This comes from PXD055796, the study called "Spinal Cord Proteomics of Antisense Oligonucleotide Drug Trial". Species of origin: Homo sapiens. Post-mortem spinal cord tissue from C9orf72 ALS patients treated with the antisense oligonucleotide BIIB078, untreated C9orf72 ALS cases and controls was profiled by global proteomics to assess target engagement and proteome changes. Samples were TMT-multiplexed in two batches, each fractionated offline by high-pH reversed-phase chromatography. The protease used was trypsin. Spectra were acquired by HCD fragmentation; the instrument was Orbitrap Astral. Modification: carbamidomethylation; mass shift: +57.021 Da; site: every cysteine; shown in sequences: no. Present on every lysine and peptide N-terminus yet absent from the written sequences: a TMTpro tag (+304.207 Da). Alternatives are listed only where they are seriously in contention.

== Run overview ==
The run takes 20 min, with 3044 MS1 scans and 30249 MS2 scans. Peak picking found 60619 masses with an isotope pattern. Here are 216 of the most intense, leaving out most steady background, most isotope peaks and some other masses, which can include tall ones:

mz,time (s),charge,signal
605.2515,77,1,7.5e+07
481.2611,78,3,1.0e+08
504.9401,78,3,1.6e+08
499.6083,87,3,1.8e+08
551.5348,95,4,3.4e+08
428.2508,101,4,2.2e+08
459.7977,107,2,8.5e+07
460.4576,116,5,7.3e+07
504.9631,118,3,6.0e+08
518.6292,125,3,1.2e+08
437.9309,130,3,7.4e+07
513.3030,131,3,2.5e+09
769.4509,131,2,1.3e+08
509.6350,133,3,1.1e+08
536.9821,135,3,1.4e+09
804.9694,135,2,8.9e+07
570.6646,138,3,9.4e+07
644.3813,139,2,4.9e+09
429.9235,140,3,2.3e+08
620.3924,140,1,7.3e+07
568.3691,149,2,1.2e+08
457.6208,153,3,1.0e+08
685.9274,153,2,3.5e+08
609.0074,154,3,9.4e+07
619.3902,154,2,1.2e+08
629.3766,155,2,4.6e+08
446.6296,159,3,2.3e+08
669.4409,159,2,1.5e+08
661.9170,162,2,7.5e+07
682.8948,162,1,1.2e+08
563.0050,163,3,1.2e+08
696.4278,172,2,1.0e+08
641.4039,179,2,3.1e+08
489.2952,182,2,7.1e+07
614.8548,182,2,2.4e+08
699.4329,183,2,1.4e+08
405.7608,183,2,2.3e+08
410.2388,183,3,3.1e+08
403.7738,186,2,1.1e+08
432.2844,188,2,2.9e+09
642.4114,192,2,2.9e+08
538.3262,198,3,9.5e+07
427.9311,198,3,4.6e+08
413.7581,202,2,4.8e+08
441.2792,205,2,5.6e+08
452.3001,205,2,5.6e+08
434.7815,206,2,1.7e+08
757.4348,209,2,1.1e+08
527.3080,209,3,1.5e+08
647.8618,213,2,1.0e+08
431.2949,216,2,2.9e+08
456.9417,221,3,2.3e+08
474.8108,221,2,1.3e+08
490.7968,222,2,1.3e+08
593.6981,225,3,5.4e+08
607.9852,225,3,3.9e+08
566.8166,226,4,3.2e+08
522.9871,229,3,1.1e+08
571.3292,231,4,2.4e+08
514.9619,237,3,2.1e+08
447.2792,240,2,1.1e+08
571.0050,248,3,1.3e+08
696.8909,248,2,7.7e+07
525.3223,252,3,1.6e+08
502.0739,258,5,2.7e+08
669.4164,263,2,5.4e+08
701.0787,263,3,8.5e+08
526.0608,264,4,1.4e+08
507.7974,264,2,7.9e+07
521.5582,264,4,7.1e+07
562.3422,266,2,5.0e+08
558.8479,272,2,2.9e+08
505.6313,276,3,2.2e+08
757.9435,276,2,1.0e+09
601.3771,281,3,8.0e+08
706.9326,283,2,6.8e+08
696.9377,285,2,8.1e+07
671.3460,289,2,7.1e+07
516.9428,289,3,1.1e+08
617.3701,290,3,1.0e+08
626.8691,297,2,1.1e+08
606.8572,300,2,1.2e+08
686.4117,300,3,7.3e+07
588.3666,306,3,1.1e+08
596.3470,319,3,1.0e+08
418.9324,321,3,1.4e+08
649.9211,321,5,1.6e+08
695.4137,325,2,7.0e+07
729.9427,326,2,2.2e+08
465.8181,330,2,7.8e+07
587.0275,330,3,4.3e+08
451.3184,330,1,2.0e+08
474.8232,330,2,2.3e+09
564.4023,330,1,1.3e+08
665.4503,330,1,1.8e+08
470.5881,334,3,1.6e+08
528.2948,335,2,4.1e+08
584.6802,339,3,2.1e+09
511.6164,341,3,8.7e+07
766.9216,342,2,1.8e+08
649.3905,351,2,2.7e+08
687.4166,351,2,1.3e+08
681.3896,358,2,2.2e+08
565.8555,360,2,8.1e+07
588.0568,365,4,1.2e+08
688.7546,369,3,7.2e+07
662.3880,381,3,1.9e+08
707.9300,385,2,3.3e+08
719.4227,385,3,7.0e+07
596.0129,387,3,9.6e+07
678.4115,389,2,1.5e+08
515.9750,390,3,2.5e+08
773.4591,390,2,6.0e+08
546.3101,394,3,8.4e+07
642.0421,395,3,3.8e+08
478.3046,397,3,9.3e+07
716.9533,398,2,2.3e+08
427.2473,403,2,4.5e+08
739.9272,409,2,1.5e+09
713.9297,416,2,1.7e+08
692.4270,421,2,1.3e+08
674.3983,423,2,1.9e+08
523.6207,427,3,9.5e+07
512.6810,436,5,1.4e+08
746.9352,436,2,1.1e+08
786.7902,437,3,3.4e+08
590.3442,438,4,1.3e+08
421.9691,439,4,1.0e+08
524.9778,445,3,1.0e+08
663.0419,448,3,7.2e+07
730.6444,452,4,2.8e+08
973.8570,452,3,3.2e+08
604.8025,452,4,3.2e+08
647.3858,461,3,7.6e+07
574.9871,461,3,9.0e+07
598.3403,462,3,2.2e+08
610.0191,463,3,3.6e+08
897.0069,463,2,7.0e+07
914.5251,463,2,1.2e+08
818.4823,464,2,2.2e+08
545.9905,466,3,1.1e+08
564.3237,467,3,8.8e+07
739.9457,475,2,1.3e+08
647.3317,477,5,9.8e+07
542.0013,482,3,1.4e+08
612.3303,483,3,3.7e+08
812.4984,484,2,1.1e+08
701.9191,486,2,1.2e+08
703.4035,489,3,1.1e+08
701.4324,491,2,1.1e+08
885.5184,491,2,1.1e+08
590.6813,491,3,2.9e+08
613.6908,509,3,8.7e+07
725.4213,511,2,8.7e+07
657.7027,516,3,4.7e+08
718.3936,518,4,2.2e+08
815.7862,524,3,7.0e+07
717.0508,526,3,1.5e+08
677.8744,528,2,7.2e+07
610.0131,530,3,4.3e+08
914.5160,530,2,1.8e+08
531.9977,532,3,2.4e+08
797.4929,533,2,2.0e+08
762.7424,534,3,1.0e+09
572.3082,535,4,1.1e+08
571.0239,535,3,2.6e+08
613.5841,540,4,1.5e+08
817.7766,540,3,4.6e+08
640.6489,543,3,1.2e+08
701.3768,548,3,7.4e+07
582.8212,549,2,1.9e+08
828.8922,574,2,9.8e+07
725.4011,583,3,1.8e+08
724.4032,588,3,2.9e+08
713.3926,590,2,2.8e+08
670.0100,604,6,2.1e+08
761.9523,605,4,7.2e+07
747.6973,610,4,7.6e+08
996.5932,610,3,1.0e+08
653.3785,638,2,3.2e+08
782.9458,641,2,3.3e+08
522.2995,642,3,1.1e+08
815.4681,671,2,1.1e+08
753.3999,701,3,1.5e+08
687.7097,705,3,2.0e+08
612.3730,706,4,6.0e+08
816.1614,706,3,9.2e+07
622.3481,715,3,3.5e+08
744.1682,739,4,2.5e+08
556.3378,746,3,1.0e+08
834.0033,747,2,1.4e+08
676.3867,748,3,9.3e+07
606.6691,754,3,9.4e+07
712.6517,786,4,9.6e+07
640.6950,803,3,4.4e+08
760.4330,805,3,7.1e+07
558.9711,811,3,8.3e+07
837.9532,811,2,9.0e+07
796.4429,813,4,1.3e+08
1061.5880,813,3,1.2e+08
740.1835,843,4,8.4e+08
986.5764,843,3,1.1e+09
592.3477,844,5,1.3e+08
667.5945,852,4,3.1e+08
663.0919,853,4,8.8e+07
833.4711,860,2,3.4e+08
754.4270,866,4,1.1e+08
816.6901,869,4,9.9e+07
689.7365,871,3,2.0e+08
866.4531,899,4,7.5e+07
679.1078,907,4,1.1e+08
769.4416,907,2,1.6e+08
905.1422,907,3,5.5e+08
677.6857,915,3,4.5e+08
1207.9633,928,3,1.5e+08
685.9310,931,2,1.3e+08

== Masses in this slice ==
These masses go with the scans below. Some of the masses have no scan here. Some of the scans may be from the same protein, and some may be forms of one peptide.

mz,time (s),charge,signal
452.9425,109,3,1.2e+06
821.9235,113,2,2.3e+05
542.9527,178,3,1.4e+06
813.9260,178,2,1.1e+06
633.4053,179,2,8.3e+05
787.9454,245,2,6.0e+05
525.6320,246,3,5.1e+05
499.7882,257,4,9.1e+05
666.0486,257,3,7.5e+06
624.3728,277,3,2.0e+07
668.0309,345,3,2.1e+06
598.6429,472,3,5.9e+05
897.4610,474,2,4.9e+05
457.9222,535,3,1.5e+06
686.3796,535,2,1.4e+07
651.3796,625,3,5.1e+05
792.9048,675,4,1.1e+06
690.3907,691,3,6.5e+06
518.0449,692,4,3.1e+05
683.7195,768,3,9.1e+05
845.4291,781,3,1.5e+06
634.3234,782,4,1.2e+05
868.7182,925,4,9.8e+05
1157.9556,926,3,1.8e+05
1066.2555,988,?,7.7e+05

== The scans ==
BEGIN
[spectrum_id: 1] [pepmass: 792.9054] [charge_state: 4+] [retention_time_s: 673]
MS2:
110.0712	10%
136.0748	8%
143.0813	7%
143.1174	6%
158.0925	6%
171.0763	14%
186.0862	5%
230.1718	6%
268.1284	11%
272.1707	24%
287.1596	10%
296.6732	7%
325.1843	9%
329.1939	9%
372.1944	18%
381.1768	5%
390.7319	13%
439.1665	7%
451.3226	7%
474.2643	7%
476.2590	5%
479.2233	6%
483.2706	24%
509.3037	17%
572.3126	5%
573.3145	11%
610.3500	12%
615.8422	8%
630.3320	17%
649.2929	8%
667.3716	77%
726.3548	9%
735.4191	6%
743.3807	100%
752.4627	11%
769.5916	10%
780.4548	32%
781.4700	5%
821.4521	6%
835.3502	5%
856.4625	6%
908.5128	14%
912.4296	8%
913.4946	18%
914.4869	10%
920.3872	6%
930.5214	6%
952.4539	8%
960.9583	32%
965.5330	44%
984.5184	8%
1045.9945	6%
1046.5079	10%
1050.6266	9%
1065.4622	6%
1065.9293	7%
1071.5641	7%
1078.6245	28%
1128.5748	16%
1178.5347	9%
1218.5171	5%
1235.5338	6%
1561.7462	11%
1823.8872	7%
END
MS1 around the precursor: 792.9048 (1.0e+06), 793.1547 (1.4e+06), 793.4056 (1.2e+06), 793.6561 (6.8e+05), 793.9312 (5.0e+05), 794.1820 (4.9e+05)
Fragment assignments: y2 +PR (272.1707), y3 +G (329.1939), y4 +F (476.2590), y5 +P (573.3145), y5^2 (287.1596), y6 +G (630.3320), y7 +P[Oxidation] (743.3807), y7^2 (372.1944), y8 +I (856.4625), y9 +G (913.4946), y10 +A (984.5184), y11 +S (1071.5641), y12 +G (1128.5748), y19^2 (912.4296), y20^2 +P (960.9583), y22^2 +P[Oxidation]G (1045.9945), b2 +GF (509.3037), b3 +T (610.3500), b4 +G (667.3716), b5 +L (780.4548), b6 +Q (908.5128), b7 +G (965.5330), b8 +L (1078.6245), y1-NH3 (158.0925), y7-NH3 (726.3548), y20-NH3^2 (952.4539), a5 (752.4627), a8 (1050.6266), internal-P[Oxidation]G-CO (143.0813), internal-P[Oxidation]G (171.0763), internal-QG (186.0862), internal-P[Oxidation]GP (268.1284), internal-P[Oxidation]GPP[Oxidation] (381.1768), internal-PP[Oxidation]GPN (479.2233)
Likeliest peptide: GFTGLQGLP[Oxidation]GPP[Oxidation]GPNGEQGSAGIP[Oxidation]GPFGPR (likely)
Source protein: Collagen alpha-2(V) chain (COL5A2, P05997), if the peptide is right

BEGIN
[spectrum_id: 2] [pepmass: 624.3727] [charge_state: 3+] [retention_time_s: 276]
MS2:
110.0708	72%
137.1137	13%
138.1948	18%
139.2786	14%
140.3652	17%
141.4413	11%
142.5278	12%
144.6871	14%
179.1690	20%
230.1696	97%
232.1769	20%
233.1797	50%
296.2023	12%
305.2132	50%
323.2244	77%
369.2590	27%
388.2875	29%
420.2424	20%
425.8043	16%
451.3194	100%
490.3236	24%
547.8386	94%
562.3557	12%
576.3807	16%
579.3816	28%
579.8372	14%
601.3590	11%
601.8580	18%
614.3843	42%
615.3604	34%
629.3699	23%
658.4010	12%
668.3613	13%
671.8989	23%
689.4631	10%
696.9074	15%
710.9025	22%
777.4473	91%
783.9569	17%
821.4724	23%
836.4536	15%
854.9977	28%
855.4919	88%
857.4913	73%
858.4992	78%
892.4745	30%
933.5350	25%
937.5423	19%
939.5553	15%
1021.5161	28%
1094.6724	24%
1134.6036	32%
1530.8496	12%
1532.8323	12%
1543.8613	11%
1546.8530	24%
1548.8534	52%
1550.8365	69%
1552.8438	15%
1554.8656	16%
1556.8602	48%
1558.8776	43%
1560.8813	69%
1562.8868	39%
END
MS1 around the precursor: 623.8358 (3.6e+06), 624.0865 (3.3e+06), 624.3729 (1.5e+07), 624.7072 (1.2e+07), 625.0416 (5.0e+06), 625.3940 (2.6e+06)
Fragment assignments: y1 +K (451.3194), y2 +Y (614.3843), y3 +Y (777.4473), y4 +D (892.4745), y5 +E (1021.5161), y6 +L (1134.6036), b1^2 +K (369.2590), b2^2 +L (425.8043), b3^2 +E (490.3236), b4 +D (1094.6724), b4^2 (547.8386), b5^2 +Y (629.3699), b6^2 +Y (710.9025), cleaved tag (305.2132)
Likeliest peptide: KLEDYYK (near certain)
Source protein: Syntaxin-binding protein 3 (STXBP3, O00186)

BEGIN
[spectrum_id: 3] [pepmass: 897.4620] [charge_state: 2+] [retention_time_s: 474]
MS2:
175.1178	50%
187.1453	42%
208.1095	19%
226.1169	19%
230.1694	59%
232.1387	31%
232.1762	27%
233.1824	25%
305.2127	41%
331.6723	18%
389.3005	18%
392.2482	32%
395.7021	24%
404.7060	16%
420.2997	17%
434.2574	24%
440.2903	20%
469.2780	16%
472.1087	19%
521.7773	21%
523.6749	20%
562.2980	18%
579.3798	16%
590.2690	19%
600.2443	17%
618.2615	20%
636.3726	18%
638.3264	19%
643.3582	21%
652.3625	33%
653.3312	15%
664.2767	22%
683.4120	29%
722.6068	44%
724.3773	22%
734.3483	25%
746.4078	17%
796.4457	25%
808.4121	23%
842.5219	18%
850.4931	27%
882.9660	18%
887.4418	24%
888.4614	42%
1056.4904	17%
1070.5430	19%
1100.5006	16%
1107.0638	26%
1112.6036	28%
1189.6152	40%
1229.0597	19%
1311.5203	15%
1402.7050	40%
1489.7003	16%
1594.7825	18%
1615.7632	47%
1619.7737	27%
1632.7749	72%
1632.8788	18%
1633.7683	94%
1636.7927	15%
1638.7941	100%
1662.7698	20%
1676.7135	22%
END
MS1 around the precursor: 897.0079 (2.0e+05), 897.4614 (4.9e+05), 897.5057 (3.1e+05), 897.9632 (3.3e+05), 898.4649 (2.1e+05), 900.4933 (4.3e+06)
Fragment assignments: y1 +R (175.1178), y2 +G (232.1387), y6 (724.3773), y7 +Y (887.4418), b1 +S (392.2482), b6 (808.4121), b8 +VY (1070.5430), b13 (1619.7737), p-H2O^2 (888.4614), cleaved tag (305.2127)
Likeliest peptide: SGGSSQVYFMTLGR (very likely)
Source protein: Mitogen-activated protein kinase kinase kinase kinase 4 (MAP4K4, O95819)

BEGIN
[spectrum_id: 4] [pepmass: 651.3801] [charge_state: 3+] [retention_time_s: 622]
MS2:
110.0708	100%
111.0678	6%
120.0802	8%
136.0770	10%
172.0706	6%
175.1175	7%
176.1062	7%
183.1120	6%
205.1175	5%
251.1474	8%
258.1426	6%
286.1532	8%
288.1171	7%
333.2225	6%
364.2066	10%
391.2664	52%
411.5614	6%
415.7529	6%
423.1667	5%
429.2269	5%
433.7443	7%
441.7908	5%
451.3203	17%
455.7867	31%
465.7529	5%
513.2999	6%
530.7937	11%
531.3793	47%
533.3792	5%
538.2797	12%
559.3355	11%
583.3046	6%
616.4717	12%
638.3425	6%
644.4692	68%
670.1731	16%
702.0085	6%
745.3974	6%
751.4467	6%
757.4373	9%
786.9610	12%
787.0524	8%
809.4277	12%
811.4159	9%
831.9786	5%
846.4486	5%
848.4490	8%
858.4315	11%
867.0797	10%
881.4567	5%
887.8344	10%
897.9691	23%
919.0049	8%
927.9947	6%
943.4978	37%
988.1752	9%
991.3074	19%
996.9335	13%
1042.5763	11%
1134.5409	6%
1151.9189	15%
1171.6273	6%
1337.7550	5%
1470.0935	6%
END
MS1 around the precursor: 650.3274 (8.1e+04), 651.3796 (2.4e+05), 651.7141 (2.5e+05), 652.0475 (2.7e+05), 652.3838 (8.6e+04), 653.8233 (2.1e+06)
Fragment assignments: y1 +R (175.1175), y4 +VWV (559.3355), y6 +GE (745.3974), y7 +T (846.4486), y8 +P (943.4978), y9 +V (1042.5763), y10 +E (1171.6273), b2 +LL (531.3793), b3 +L (644.4692), b4^2 +H (391.2664), b5^2 +E (455.7867), a3 (616.4717), internal-VW (286.1532), internal-TGE (288.1171), imm(H) (110.0708)
Likeliest peptide: LLLHEVPTGEVWVR (near certain)
Source protein: Intersectin-2 (ITSN2, Q9NZM3)

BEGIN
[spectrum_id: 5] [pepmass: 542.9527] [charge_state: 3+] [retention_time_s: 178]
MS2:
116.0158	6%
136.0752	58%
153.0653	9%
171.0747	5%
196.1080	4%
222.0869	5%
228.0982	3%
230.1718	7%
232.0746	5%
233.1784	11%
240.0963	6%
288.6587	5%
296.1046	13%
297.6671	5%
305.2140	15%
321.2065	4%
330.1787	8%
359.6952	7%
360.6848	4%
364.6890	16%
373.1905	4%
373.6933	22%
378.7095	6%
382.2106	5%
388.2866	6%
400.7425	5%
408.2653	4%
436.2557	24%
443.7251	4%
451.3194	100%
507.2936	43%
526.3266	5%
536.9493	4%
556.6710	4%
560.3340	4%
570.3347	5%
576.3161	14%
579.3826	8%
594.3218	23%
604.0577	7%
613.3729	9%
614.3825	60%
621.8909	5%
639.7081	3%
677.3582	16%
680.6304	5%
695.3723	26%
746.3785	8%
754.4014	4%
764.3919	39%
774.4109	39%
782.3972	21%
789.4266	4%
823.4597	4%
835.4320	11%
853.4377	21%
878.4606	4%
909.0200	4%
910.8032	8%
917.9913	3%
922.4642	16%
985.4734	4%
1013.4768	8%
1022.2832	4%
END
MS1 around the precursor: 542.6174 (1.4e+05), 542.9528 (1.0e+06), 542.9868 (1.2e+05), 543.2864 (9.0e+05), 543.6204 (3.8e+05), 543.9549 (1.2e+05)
Fragment assignments: y1 +K (451.3194), y2 +Y (614.3825), y3 +C (774.4109), b1 +M (436.2557), b2 +A (507.2936), b3 +S (594.3218), b4 +T (695.3723), b5 +S (782.3972), b6 +A (853.4377), b7 +C (1013.4768), b3-H2O (576.3161), b4-H2O (677.3582), b5-H2O (764.3919), b6-H2O (835.4320), a1 (408.2653), a7 (985.4734), p-H2O^3 (536.9493), internal-AC (232.0746), imm(Y) (136.0752), cleaved tag (305.2140)
Likeliest peptide: MASTSACYK (near certain)
Source protein: Protein-arginine deiminase type-2 (PADI2, Q9Y2J8)

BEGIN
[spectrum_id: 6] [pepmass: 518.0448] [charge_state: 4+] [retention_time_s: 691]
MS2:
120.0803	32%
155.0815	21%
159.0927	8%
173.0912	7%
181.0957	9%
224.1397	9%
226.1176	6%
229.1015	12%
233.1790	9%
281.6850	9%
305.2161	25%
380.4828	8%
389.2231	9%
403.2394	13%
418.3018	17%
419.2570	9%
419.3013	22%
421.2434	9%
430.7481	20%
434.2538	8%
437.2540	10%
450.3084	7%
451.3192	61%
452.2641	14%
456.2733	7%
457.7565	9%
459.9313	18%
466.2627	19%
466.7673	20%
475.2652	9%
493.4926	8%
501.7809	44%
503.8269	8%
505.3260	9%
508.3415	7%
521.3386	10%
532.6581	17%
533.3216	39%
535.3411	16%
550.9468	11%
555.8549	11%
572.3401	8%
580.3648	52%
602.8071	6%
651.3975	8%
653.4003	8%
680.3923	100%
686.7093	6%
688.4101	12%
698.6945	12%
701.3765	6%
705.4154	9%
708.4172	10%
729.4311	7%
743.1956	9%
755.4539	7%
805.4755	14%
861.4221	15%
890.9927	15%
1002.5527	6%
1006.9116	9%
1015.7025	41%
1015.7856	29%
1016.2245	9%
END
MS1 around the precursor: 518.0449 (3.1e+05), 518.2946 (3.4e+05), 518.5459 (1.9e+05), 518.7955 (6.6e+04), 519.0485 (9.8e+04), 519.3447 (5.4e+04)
Fragment assignments: y1 +K (451.3192), y2 +E (580.3648), y3 +A (651.3975), y4 +G (708.4172), y5 +P (805.4755), y5^2 (403.2394), b1 +E (434.2538), b2 +V (533.3216), b3 +F (680.3923), b7-H2O (1002.5527), a2 (505.3260), internal-PGA (226.1176), imm(F) (120.0803), cleaved tag (305.2161)
Likeliest peptide: EVFPTAALMPGAEK (near certain)
Source protein: Pseudouridine-5'-phosphatase (PUDP, Q08623)

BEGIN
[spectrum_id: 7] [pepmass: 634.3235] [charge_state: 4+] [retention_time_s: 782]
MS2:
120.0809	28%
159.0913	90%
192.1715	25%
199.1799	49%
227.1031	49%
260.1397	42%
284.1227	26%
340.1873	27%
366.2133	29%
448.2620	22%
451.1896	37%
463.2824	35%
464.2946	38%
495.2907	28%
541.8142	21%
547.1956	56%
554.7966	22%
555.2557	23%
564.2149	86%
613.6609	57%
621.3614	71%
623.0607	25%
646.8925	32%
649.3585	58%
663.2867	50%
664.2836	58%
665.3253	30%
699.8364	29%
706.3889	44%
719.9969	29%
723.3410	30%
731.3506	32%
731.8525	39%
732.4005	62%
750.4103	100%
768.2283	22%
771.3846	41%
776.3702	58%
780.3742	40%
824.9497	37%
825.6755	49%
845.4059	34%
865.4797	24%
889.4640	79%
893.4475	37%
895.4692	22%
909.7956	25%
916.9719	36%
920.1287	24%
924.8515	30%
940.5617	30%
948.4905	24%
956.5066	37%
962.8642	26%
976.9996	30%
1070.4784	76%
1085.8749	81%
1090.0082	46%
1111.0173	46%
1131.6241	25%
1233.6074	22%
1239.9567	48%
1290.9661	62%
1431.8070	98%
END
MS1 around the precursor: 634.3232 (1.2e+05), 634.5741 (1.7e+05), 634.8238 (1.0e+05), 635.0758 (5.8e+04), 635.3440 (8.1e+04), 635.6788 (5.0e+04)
Fragment assignments: y4 (564.2149), y5 +V (663.2867), y6 +L (776.3702), y7 +L (889.4640), y14^2 (771.3846), b2 +AS (463.2824), b3 +W (649.3585), b4 +T (750.4103), y4-NH3 (547.1956), b4-H2O (732.4005), a3 (621.3614), internal-GPE (284.1227), imm(W) (159.0913)
Likeliest peptide: ASWTWGPEGQGAILLVNCDR (very likely)
Source protein: Protein-arginine deiminase type-2 (PADI2, Q9Y2J8)

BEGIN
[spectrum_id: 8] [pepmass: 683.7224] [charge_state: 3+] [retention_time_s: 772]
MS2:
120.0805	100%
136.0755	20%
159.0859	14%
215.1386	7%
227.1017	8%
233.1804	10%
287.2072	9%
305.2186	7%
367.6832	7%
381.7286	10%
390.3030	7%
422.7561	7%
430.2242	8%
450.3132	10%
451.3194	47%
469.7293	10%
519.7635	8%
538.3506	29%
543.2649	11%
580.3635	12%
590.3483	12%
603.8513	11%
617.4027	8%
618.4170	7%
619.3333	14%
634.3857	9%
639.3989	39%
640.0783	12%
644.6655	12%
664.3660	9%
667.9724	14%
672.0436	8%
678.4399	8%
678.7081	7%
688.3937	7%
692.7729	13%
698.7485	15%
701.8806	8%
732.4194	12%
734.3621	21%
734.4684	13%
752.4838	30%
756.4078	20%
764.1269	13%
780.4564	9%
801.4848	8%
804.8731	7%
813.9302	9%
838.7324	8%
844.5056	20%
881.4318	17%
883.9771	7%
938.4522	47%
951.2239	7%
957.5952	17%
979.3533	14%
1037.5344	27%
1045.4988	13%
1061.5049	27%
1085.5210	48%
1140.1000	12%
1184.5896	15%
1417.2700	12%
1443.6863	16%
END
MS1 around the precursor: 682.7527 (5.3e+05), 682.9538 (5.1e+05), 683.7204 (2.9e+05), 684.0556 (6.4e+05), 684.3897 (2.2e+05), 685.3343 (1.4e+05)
Fragment assignments: y1 +K (451.3194), y2 +S (538.3506), y3 +T (639.3989), y4 +L (752.4838), b4 (734.3621), b5 +F (881.4318), b6 +G (938.4522), b7 +F (1085.5210), b8 +V (1184.5896), y4-H2O (734.4684), internal-LT (215.1386), imm(F) (120.0805)
Likeliest peptide: ENEGFGFVILTSK (near certain)
Source protein: Membrane-associated guanylate kinase, WW and PDZ domain-containing protein 3 (MAGI3, Q5TCQ9)

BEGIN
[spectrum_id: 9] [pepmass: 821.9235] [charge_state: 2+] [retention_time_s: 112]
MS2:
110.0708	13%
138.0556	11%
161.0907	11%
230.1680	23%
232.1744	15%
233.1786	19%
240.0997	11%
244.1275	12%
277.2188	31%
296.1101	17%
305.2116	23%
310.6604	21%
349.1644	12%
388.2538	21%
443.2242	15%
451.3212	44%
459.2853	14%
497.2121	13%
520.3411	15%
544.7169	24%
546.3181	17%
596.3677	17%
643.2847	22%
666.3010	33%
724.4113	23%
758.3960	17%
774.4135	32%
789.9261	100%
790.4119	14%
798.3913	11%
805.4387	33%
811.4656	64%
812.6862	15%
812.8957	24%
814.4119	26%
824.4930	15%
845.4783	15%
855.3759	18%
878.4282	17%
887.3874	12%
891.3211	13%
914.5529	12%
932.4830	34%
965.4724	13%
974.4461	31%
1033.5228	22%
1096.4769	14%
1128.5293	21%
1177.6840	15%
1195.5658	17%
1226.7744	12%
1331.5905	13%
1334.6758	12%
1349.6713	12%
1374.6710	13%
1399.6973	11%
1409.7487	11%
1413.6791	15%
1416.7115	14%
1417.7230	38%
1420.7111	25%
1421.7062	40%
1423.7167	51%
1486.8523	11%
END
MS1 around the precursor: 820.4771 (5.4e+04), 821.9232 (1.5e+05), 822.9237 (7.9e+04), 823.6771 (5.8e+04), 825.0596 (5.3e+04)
Compared with scan 5, this peptide measures about 16.00 Da heavier. Shared peaks include that scan's y1 and y3. Moved by the same mass: scan 5's b5 to 798.3913.
Fragment assignments: y1 +K (451.3212), y3 +CY (774.4135), y5 +SA (932.4830), y6 +T (1033.5228), b5 (798.3913), b2-CH4SO (459.2853), b3-CH4SO (546.3181), b6-CH4SO (805.4387), b7-CH4SO (965.4724), b8-CH4SO (1128.5293), p-CH4SO^2 (789.9261), cleaved tag (305.2116)
Likeliest peptide: M[Oxidation]ASTSACYK (likely)
Source protein: Protein-arginine deiminase type-2 (PADI2, Q9Y2J8), if the peptide is right

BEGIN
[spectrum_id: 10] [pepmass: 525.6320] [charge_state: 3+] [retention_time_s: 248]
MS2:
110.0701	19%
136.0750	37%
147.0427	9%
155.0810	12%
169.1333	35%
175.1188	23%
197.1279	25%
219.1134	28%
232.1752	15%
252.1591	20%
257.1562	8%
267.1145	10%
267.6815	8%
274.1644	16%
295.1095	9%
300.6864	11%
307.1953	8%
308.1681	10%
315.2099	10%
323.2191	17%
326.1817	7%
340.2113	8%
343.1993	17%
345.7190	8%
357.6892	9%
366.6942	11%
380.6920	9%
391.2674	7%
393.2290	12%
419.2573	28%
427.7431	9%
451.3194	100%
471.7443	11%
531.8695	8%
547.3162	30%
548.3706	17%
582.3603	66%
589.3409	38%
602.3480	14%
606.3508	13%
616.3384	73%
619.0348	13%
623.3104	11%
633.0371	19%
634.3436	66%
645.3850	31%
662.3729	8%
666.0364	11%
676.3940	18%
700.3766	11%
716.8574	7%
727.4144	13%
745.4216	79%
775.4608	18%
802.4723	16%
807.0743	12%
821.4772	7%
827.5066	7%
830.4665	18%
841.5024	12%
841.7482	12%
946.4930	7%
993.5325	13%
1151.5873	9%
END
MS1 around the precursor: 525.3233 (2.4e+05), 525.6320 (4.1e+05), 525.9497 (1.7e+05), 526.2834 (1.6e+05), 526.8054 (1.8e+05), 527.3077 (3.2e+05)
Fragment assignments: y1 +K (451.3194), y2 +M (582.3603), y3 +Y (745.4216), b1 +N (419.2573), b3 +AG (547.3162), b4 +S (634.3436), b6 +PV (830.4665), b7 +Y (993.5325), y3-H2O (727.4144), b4-H2O (616.3384), a4 (606.3508), a6 (802.4723), internal-PV-CO (169.1333), internal-PV (197.1279), internal-YM-CO (267.1145), internal-YM (295.1095), imm(Y) (136.0750)
Likeliest peptide: NAGSPVYMK (near certain)
Source protein: Protein arginine methyltransferase NDUFAF7, mitochondrial (NDUFAF7, Q7L592)

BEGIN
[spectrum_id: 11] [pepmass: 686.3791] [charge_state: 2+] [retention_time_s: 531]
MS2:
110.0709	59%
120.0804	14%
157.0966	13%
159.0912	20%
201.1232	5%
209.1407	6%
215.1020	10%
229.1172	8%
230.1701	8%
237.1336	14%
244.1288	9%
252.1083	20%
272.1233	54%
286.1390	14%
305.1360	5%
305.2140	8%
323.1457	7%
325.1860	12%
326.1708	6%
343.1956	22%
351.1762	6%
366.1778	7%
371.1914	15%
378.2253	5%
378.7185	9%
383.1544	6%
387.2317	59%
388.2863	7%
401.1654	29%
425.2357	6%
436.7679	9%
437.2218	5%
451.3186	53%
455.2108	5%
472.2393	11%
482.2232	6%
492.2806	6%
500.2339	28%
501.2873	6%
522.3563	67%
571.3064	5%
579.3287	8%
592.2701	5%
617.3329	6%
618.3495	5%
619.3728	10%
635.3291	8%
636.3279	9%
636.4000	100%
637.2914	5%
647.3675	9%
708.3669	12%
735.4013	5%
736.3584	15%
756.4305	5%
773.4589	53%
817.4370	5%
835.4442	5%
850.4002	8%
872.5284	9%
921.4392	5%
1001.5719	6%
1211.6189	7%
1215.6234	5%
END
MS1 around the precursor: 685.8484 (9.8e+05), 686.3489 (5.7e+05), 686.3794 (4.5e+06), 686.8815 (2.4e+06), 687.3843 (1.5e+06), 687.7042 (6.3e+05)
Fragment assignments: y1 +K (451.3186), y2 +A (522.3563), y3 +N (636.4000), b3 +CGD (637.2914), b4 +V (736.3584), b5 +N (850.4002), b6 +A (921.4392), y3-NH3 (619.3728), a4 (708.3669), internal-GDV (272.1233), cleaved tag (305.2140)
Likeliest peptide: CGDVNAK (very likely)
Source protein: KN motif and ankyrin repeat domain-containing protein 1 (KANK1, Q14678)

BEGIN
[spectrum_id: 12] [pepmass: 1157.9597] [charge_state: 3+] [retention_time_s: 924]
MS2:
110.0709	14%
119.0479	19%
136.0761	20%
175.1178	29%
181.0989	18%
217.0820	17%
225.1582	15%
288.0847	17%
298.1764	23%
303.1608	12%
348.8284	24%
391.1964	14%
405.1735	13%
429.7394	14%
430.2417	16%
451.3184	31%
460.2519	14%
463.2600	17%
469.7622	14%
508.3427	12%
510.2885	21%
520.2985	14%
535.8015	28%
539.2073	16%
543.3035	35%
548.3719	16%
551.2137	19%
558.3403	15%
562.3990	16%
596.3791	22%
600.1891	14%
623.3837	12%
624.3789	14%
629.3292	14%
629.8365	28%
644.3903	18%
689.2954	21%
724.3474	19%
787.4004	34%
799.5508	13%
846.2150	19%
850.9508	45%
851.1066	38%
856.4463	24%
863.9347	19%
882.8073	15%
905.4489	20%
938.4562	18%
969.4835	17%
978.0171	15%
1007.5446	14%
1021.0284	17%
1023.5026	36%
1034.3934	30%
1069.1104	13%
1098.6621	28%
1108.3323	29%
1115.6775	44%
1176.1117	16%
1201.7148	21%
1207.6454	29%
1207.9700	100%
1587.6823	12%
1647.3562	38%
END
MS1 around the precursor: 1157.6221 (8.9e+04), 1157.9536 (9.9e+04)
Fragment assignments: y1 +K (451.3184), y2 +G (508.3427), y8 (1115.6775), y8^2 (558.3403), b3 +EPL (644.3903), b6 +FES (1007.5446), b8 +VT (1207.6454), y8-NH3 (1098.6621)
Likeliest peptide: EPLFESVTSLDSFGNLEVSPPVTVNGK as its M+1 isotope (toss-up)
Source protein: Protein-arginine deiminase type-2 (PADI2, Q9Y2J8), if the peptide is right

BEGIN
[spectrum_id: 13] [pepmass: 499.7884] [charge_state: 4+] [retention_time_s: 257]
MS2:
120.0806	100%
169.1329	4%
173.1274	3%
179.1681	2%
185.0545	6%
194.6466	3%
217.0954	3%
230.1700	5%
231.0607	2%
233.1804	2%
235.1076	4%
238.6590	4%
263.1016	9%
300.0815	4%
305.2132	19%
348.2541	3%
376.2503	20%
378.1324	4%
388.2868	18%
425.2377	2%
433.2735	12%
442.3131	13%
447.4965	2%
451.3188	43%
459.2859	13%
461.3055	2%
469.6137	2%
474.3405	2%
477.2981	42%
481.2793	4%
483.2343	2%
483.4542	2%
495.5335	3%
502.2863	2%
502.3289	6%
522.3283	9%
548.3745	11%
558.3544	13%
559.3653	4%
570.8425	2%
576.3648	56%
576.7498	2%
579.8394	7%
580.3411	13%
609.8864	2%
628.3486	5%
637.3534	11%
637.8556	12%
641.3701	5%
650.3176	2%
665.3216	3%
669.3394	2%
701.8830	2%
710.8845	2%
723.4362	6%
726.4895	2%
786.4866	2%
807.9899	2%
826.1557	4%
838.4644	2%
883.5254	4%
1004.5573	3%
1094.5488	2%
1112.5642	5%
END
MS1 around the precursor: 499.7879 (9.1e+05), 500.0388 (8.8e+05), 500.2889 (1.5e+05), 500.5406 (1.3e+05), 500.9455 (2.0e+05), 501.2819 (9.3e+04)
Fragment assignments: y1 +K (451.3188), y2^2 +K (442.3131), y3^2 +C (522.3283), y4^2 +D (579.8394), y5^2 +D (637.3534), y5^3 (425.2377), y6^2 +F (710.8845), b1 +A (376.2503), b2 +T (477.2981), b3 +V (576.3648), b4 +F (723.4362), b5 +D (838.4644), y4-H2O^2 (570.8425), y5-H2O^2 (628.3486), y6-H2O^2 (701.8830), b2-H2O (459.2859), b3-H2O (558.3544), a1 (348.2541), a3 (548.3745), p-NH3^4 (495.5335), internal-DD (231.0607), internal-FD-CO (235.1076), internal-FD (263.1016), imm(F) (120.0806), cleaved tag (305.2132), y5^2 M+1 (637.8556)
Likeliest peptide: ATVFDDCKK (near certain)
Source protein: Syntaxin-binding protein 3 (STXBP3, O00186)

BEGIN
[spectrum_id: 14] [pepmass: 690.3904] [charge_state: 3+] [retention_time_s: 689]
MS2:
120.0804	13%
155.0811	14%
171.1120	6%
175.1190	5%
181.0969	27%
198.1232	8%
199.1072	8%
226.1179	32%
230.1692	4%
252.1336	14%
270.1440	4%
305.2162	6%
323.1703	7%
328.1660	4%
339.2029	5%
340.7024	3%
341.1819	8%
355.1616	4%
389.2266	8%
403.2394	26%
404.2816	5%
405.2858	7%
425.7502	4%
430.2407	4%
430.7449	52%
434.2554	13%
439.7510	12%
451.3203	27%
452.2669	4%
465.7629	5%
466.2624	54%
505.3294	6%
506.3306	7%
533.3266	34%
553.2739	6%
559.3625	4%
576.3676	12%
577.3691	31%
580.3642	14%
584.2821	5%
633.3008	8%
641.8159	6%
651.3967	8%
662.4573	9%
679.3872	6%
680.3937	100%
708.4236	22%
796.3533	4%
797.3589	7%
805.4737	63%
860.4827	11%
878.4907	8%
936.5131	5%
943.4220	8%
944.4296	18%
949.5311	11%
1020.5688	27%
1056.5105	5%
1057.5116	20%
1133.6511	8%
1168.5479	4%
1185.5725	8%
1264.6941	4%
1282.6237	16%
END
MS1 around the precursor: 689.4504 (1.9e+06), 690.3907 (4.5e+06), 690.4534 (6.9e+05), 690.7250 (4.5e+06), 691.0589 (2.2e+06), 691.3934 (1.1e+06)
The same neutral mass as scan 6, at another charge and at about the same time. Recurring here: scan 6's b2, b3, y1, y2, y3, y4, y5 and y5^2.
Fragment assignments: y1 +K (451.3203), y2 +E (580.3642), y3 +A (651.3967), y4 +G (708.4236), y5 +P (805.4737), y5^2 (403.2394), y6 +M (936.5131), b1 +E (434.2554), b2 +V (533.3266), b3 +F (680.3937), b5 +PT (878.4907), b6 +A (949.5311), b7 +A (1020.5688), b8 +L (1133.6511), b9 +M (1264.6941), b5-H2O (860.4827), a2 (505.3294), internal-PG (155.0811), internal-PT-CO (171.1120), internal-PT-H2O (181.0969), internal-PT (199.1072), internal-PGA (226.1179), internal-PTA-H2O (252.1336), internal-PTA (270.1440), internal-PTAA (341.1819), internal-PGAE (355.1616), imm(F) (120.0804), cleaved tag (305.2162)
Likeliest peptide: EVFPTAALMPGAEK (near certain)
Source protein: Pseudouridine-5'-phosphatase (PUDP, Q08623)

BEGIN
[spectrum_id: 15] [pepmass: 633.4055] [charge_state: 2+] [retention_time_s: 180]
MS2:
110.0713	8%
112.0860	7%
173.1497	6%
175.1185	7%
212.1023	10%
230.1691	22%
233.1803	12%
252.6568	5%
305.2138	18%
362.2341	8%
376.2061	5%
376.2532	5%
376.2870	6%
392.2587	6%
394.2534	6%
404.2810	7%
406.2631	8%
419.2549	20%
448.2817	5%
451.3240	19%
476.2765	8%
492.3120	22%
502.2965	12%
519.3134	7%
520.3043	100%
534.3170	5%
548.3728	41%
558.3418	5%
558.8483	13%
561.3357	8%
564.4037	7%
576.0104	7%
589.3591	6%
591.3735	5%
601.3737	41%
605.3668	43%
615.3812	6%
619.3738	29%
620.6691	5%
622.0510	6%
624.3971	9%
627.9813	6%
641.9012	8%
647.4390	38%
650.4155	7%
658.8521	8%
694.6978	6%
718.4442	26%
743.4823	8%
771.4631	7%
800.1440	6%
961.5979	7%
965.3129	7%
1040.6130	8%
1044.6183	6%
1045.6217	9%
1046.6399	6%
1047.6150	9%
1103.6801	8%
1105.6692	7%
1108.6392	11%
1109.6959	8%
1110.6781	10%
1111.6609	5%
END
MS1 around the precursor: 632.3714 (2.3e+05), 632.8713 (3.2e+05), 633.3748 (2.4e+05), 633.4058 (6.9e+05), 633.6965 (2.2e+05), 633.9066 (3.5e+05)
Fragment assignments: y1 +K (451.3240), y2 +P (548.3728), y3 +V (647.4390), b1 +G (362.2341), b4 +SLG (619.3738), b5 +V (718.4442), b4-H2O (601.3737), p-H2O^2 (624.3971), cleaved tag (305.2138)
Likeliest peptide: GSLGVPK (very likely)
Source protein: Zinc finger FYVE domain-containing protein 26 (ZFYVE26, Q68DK2)

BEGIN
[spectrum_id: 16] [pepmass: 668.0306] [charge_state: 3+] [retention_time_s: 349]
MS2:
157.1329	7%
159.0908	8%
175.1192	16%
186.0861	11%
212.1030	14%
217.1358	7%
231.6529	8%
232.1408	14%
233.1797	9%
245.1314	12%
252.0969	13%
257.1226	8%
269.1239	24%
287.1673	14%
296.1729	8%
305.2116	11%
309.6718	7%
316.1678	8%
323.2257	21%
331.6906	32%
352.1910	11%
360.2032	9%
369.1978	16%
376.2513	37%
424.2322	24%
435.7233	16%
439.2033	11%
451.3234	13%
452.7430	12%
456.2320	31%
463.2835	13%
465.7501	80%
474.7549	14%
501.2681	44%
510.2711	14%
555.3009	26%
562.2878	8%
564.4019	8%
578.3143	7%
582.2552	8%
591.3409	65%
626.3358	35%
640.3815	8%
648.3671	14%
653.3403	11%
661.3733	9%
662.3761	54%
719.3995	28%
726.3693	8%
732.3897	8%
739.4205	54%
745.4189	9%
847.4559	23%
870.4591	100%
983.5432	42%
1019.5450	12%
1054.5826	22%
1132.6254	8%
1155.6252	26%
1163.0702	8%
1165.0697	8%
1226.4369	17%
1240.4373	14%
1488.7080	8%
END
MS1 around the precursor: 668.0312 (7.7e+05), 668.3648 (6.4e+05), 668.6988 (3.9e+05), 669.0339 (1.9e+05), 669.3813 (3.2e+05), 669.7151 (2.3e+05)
Fragment assignments: y1 +R (175.1192), y2 +G (232.1408), y3 +H (369.1978), y4 +S (456.2320), y5 +V (555.3009), y6 +A (626.3358), y7 +L (739.4205), y8 +M (870.4591), y9 +L (983.5432), y10 +A (1054.5826), y11 +T (1155.6252), y11^2 (578.3143), b1 +A (376.2513), b2 +S (463.2835), b3 +Q (591.3409), b4 +A (662.3761), b5 +G (719.3995), b6 +Q (847.4559), b8 +TA (1019.5450), b9 +L (1132.6254), y4-NH3 (439.2033), internal-GQ (186.0861), internal-LM-CO (217.1358), internal-LM (245.1314), internal-QAG (257.1226), internal-ALM (316.1678), cleaved tag (305.2116)
Likeliest peptide: ASQAGQTALMLAVSHGR (near certain)
Source protein: KN motif and ankyrin repeat domain-containing protein 1 (KANK1, Q14678) (or a close relative)

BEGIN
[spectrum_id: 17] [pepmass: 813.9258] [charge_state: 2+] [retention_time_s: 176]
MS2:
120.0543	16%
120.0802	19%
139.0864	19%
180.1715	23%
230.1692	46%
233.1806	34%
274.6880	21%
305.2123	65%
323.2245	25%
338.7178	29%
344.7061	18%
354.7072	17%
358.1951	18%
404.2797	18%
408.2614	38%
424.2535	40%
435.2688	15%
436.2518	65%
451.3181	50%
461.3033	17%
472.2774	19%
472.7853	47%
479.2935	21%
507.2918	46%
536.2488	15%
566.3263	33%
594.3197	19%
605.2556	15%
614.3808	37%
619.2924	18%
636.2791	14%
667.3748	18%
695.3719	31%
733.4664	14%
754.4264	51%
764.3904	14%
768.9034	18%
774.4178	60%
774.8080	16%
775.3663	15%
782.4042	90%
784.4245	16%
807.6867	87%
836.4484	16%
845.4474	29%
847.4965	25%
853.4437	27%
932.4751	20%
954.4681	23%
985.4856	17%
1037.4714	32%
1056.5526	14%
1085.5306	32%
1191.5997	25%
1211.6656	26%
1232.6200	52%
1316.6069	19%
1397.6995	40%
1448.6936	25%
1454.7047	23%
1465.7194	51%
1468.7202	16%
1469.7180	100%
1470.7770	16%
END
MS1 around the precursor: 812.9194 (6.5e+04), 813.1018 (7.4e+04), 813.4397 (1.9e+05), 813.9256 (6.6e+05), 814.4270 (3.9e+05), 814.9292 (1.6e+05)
The same neutral mass as scan 5, at another charge and at about the same time. Recurring here: scan 5's b2, b3, b4, b5, b6, y1, y2 and y3.
Fragment assignments: y1 +K (451.3181), y2 +Y (614.3808), y3 +C (774.4178), y4 +A (845.4474), y5 +S (932.4751), y8 +AST (1191.5997), b1 +M (436.2518), b2 +A (507.2918), b3 +S (594.3197), b4 +T (695.3719), b5 +S (782.4042), b6 +A (853.4437), b5-H2O (764.3904), a1 (408.2614), a2 (479.2935), a3 (566.3263), a4 (667.3748), cleaved tag (305.2123)
Likeliest peptide: MASTSACYK (near certain)
Source protein: Protein-arginine deiminase type-2 (PADI2, Q9Y2J8)

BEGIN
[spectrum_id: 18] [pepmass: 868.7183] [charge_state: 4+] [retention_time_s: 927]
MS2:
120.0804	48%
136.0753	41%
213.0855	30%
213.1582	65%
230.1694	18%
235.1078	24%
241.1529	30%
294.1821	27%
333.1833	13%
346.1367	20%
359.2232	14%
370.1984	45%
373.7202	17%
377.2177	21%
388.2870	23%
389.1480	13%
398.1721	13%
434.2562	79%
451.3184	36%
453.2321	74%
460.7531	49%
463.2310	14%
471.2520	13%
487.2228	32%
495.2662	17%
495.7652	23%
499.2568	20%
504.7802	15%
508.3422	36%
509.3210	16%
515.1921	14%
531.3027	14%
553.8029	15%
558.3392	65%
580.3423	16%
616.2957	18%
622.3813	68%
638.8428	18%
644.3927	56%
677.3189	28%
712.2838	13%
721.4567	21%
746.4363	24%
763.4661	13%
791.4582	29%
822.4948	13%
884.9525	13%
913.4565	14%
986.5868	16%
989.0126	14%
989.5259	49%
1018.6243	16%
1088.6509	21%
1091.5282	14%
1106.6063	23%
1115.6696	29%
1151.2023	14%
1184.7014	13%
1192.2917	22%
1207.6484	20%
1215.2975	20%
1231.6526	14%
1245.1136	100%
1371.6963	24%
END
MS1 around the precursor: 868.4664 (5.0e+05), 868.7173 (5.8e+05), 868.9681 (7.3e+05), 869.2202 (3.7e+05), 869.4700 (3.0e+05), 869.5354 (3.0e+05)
Fragment assignments: y1 +K (451.3184), y2 +G (508.3422), y3 +N (622.3813), y4 +V (721.4567), y5 +T (822.4948), y7 +PV (1018.6243), y8 +P (1115.6696), y8^2 (558.3392), b1 +E (434.2562), b2 +P (531.3027), b3 +L (644.3927), b4 +F (791.4582), b7 +ESV (1106.6063), b8 +T (1207.6484), y9-H2O (1184.7014), b6-H2O (989.5259), a4 (763.4661), internal-PPV (294.1821), imm(F) (120.0804)
Likeliest peptide: EPLFESVTSLDSFGNLEVSPPVTVNGK as its M+1 isotope (near certain)
Source protein: Protein-arginine deiminase type-2 (PADI2, Q9Y2J8)

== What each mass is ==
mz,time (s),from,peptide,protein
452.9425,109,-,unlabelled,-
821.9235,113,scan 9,M[Oxidation]ASTSACYK (uncertain),"PADI2, if the peptide is right"
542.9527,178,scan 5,MASTSACYK,PADI2
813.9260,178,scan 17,MASTSACYK,PADI2
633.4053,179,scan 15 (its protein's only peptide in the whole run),GSLGVPK,ZFYVE26 (rests on one peptide)
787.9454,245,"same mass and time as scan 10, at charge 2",NAGSPVYMK,NDUFAF7
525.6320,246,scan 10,NAGSPVYMK,NDUFAF7
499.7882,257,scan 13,ATVFDDCKK,STXBP3
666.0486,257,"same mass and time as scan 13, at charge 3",ATVFDDCKK,STXBP3
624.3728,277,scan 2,KLEDYYK,STXBP3
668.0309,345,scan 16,ASQAGQTALMLAVSHGR,KANK1 (or a close relative)
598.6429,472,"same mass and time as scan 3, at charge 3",SGGSSQVYFMTLGR,MAP4K4
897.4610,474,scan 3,SGGSSQVYFMTLGR,MAP4K4
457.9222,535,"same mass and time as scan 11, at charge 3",CGDVNAK,KANK1
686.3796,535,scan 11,CGDVNAK,KANK1
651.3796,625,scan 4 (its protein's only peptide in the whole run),LLLHEVPTGEVWVR,ITSN2 (rests on one peptide)
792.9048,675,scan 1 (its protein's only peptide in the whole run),GFTGLQGLP[Oxidation]GPP[Oxidation]GPNGEQGSAGIP[Oxidation]GPFGPR (uncertain),"COL5A2, if the peptide is right (rests on one peptide)"
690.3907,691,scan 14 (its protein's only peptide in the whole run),EVFPTAALMPGAEK,PUDP (rests on one peptide)
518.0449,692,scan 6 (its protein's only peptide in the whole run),EVFPTAALMPGAEK,PUDP (rests on one peptide)
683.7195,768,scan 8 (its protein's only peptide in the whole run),ENEGFGFVILTSK,MAGI3 (rests on one peptide)
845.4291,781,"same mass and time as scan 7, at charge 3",ASWTWGPEGQGAILLVNCDR,PADI2
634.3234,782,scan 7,ASWTWGPEGQGAILLVNCDR,PADI2
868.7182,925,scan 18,EPLFESVTSLDSFGNLEVSPPVTVNGK as its M+1 isotope,PADI2
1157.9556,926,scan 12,EPLFESVTSLDSFGNLEVSPPVTVNGK as its M+1 isotope (uncertain),"PADI2, if the peptide is right"
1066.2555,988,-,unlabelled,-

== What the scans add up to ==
- Scans 2 and 13: 2 peptides of Syntaxin-binding protein 3 (STXBP3, O00186). These scans cover residues 20-28 and 214-220 of its 592 residues.
- Scans 5, 7, 17 and 18: 3 peptides of Protein-arginine deiminase type-2 (PADI2, Q9Y2J8). These scans cover residues 138-157, 396-422 and 491-499 of its 665 residues. Scans 9 and 12 may belong here too.
- Scans 11 and 16: 2 peptides of KN motif and ankyrin repeat domain-containing protein 1 (KANK1, Q14678). These scans cover residues 1223-1246 of its 1352 residues. 1 of the peptides could also come from a close relative.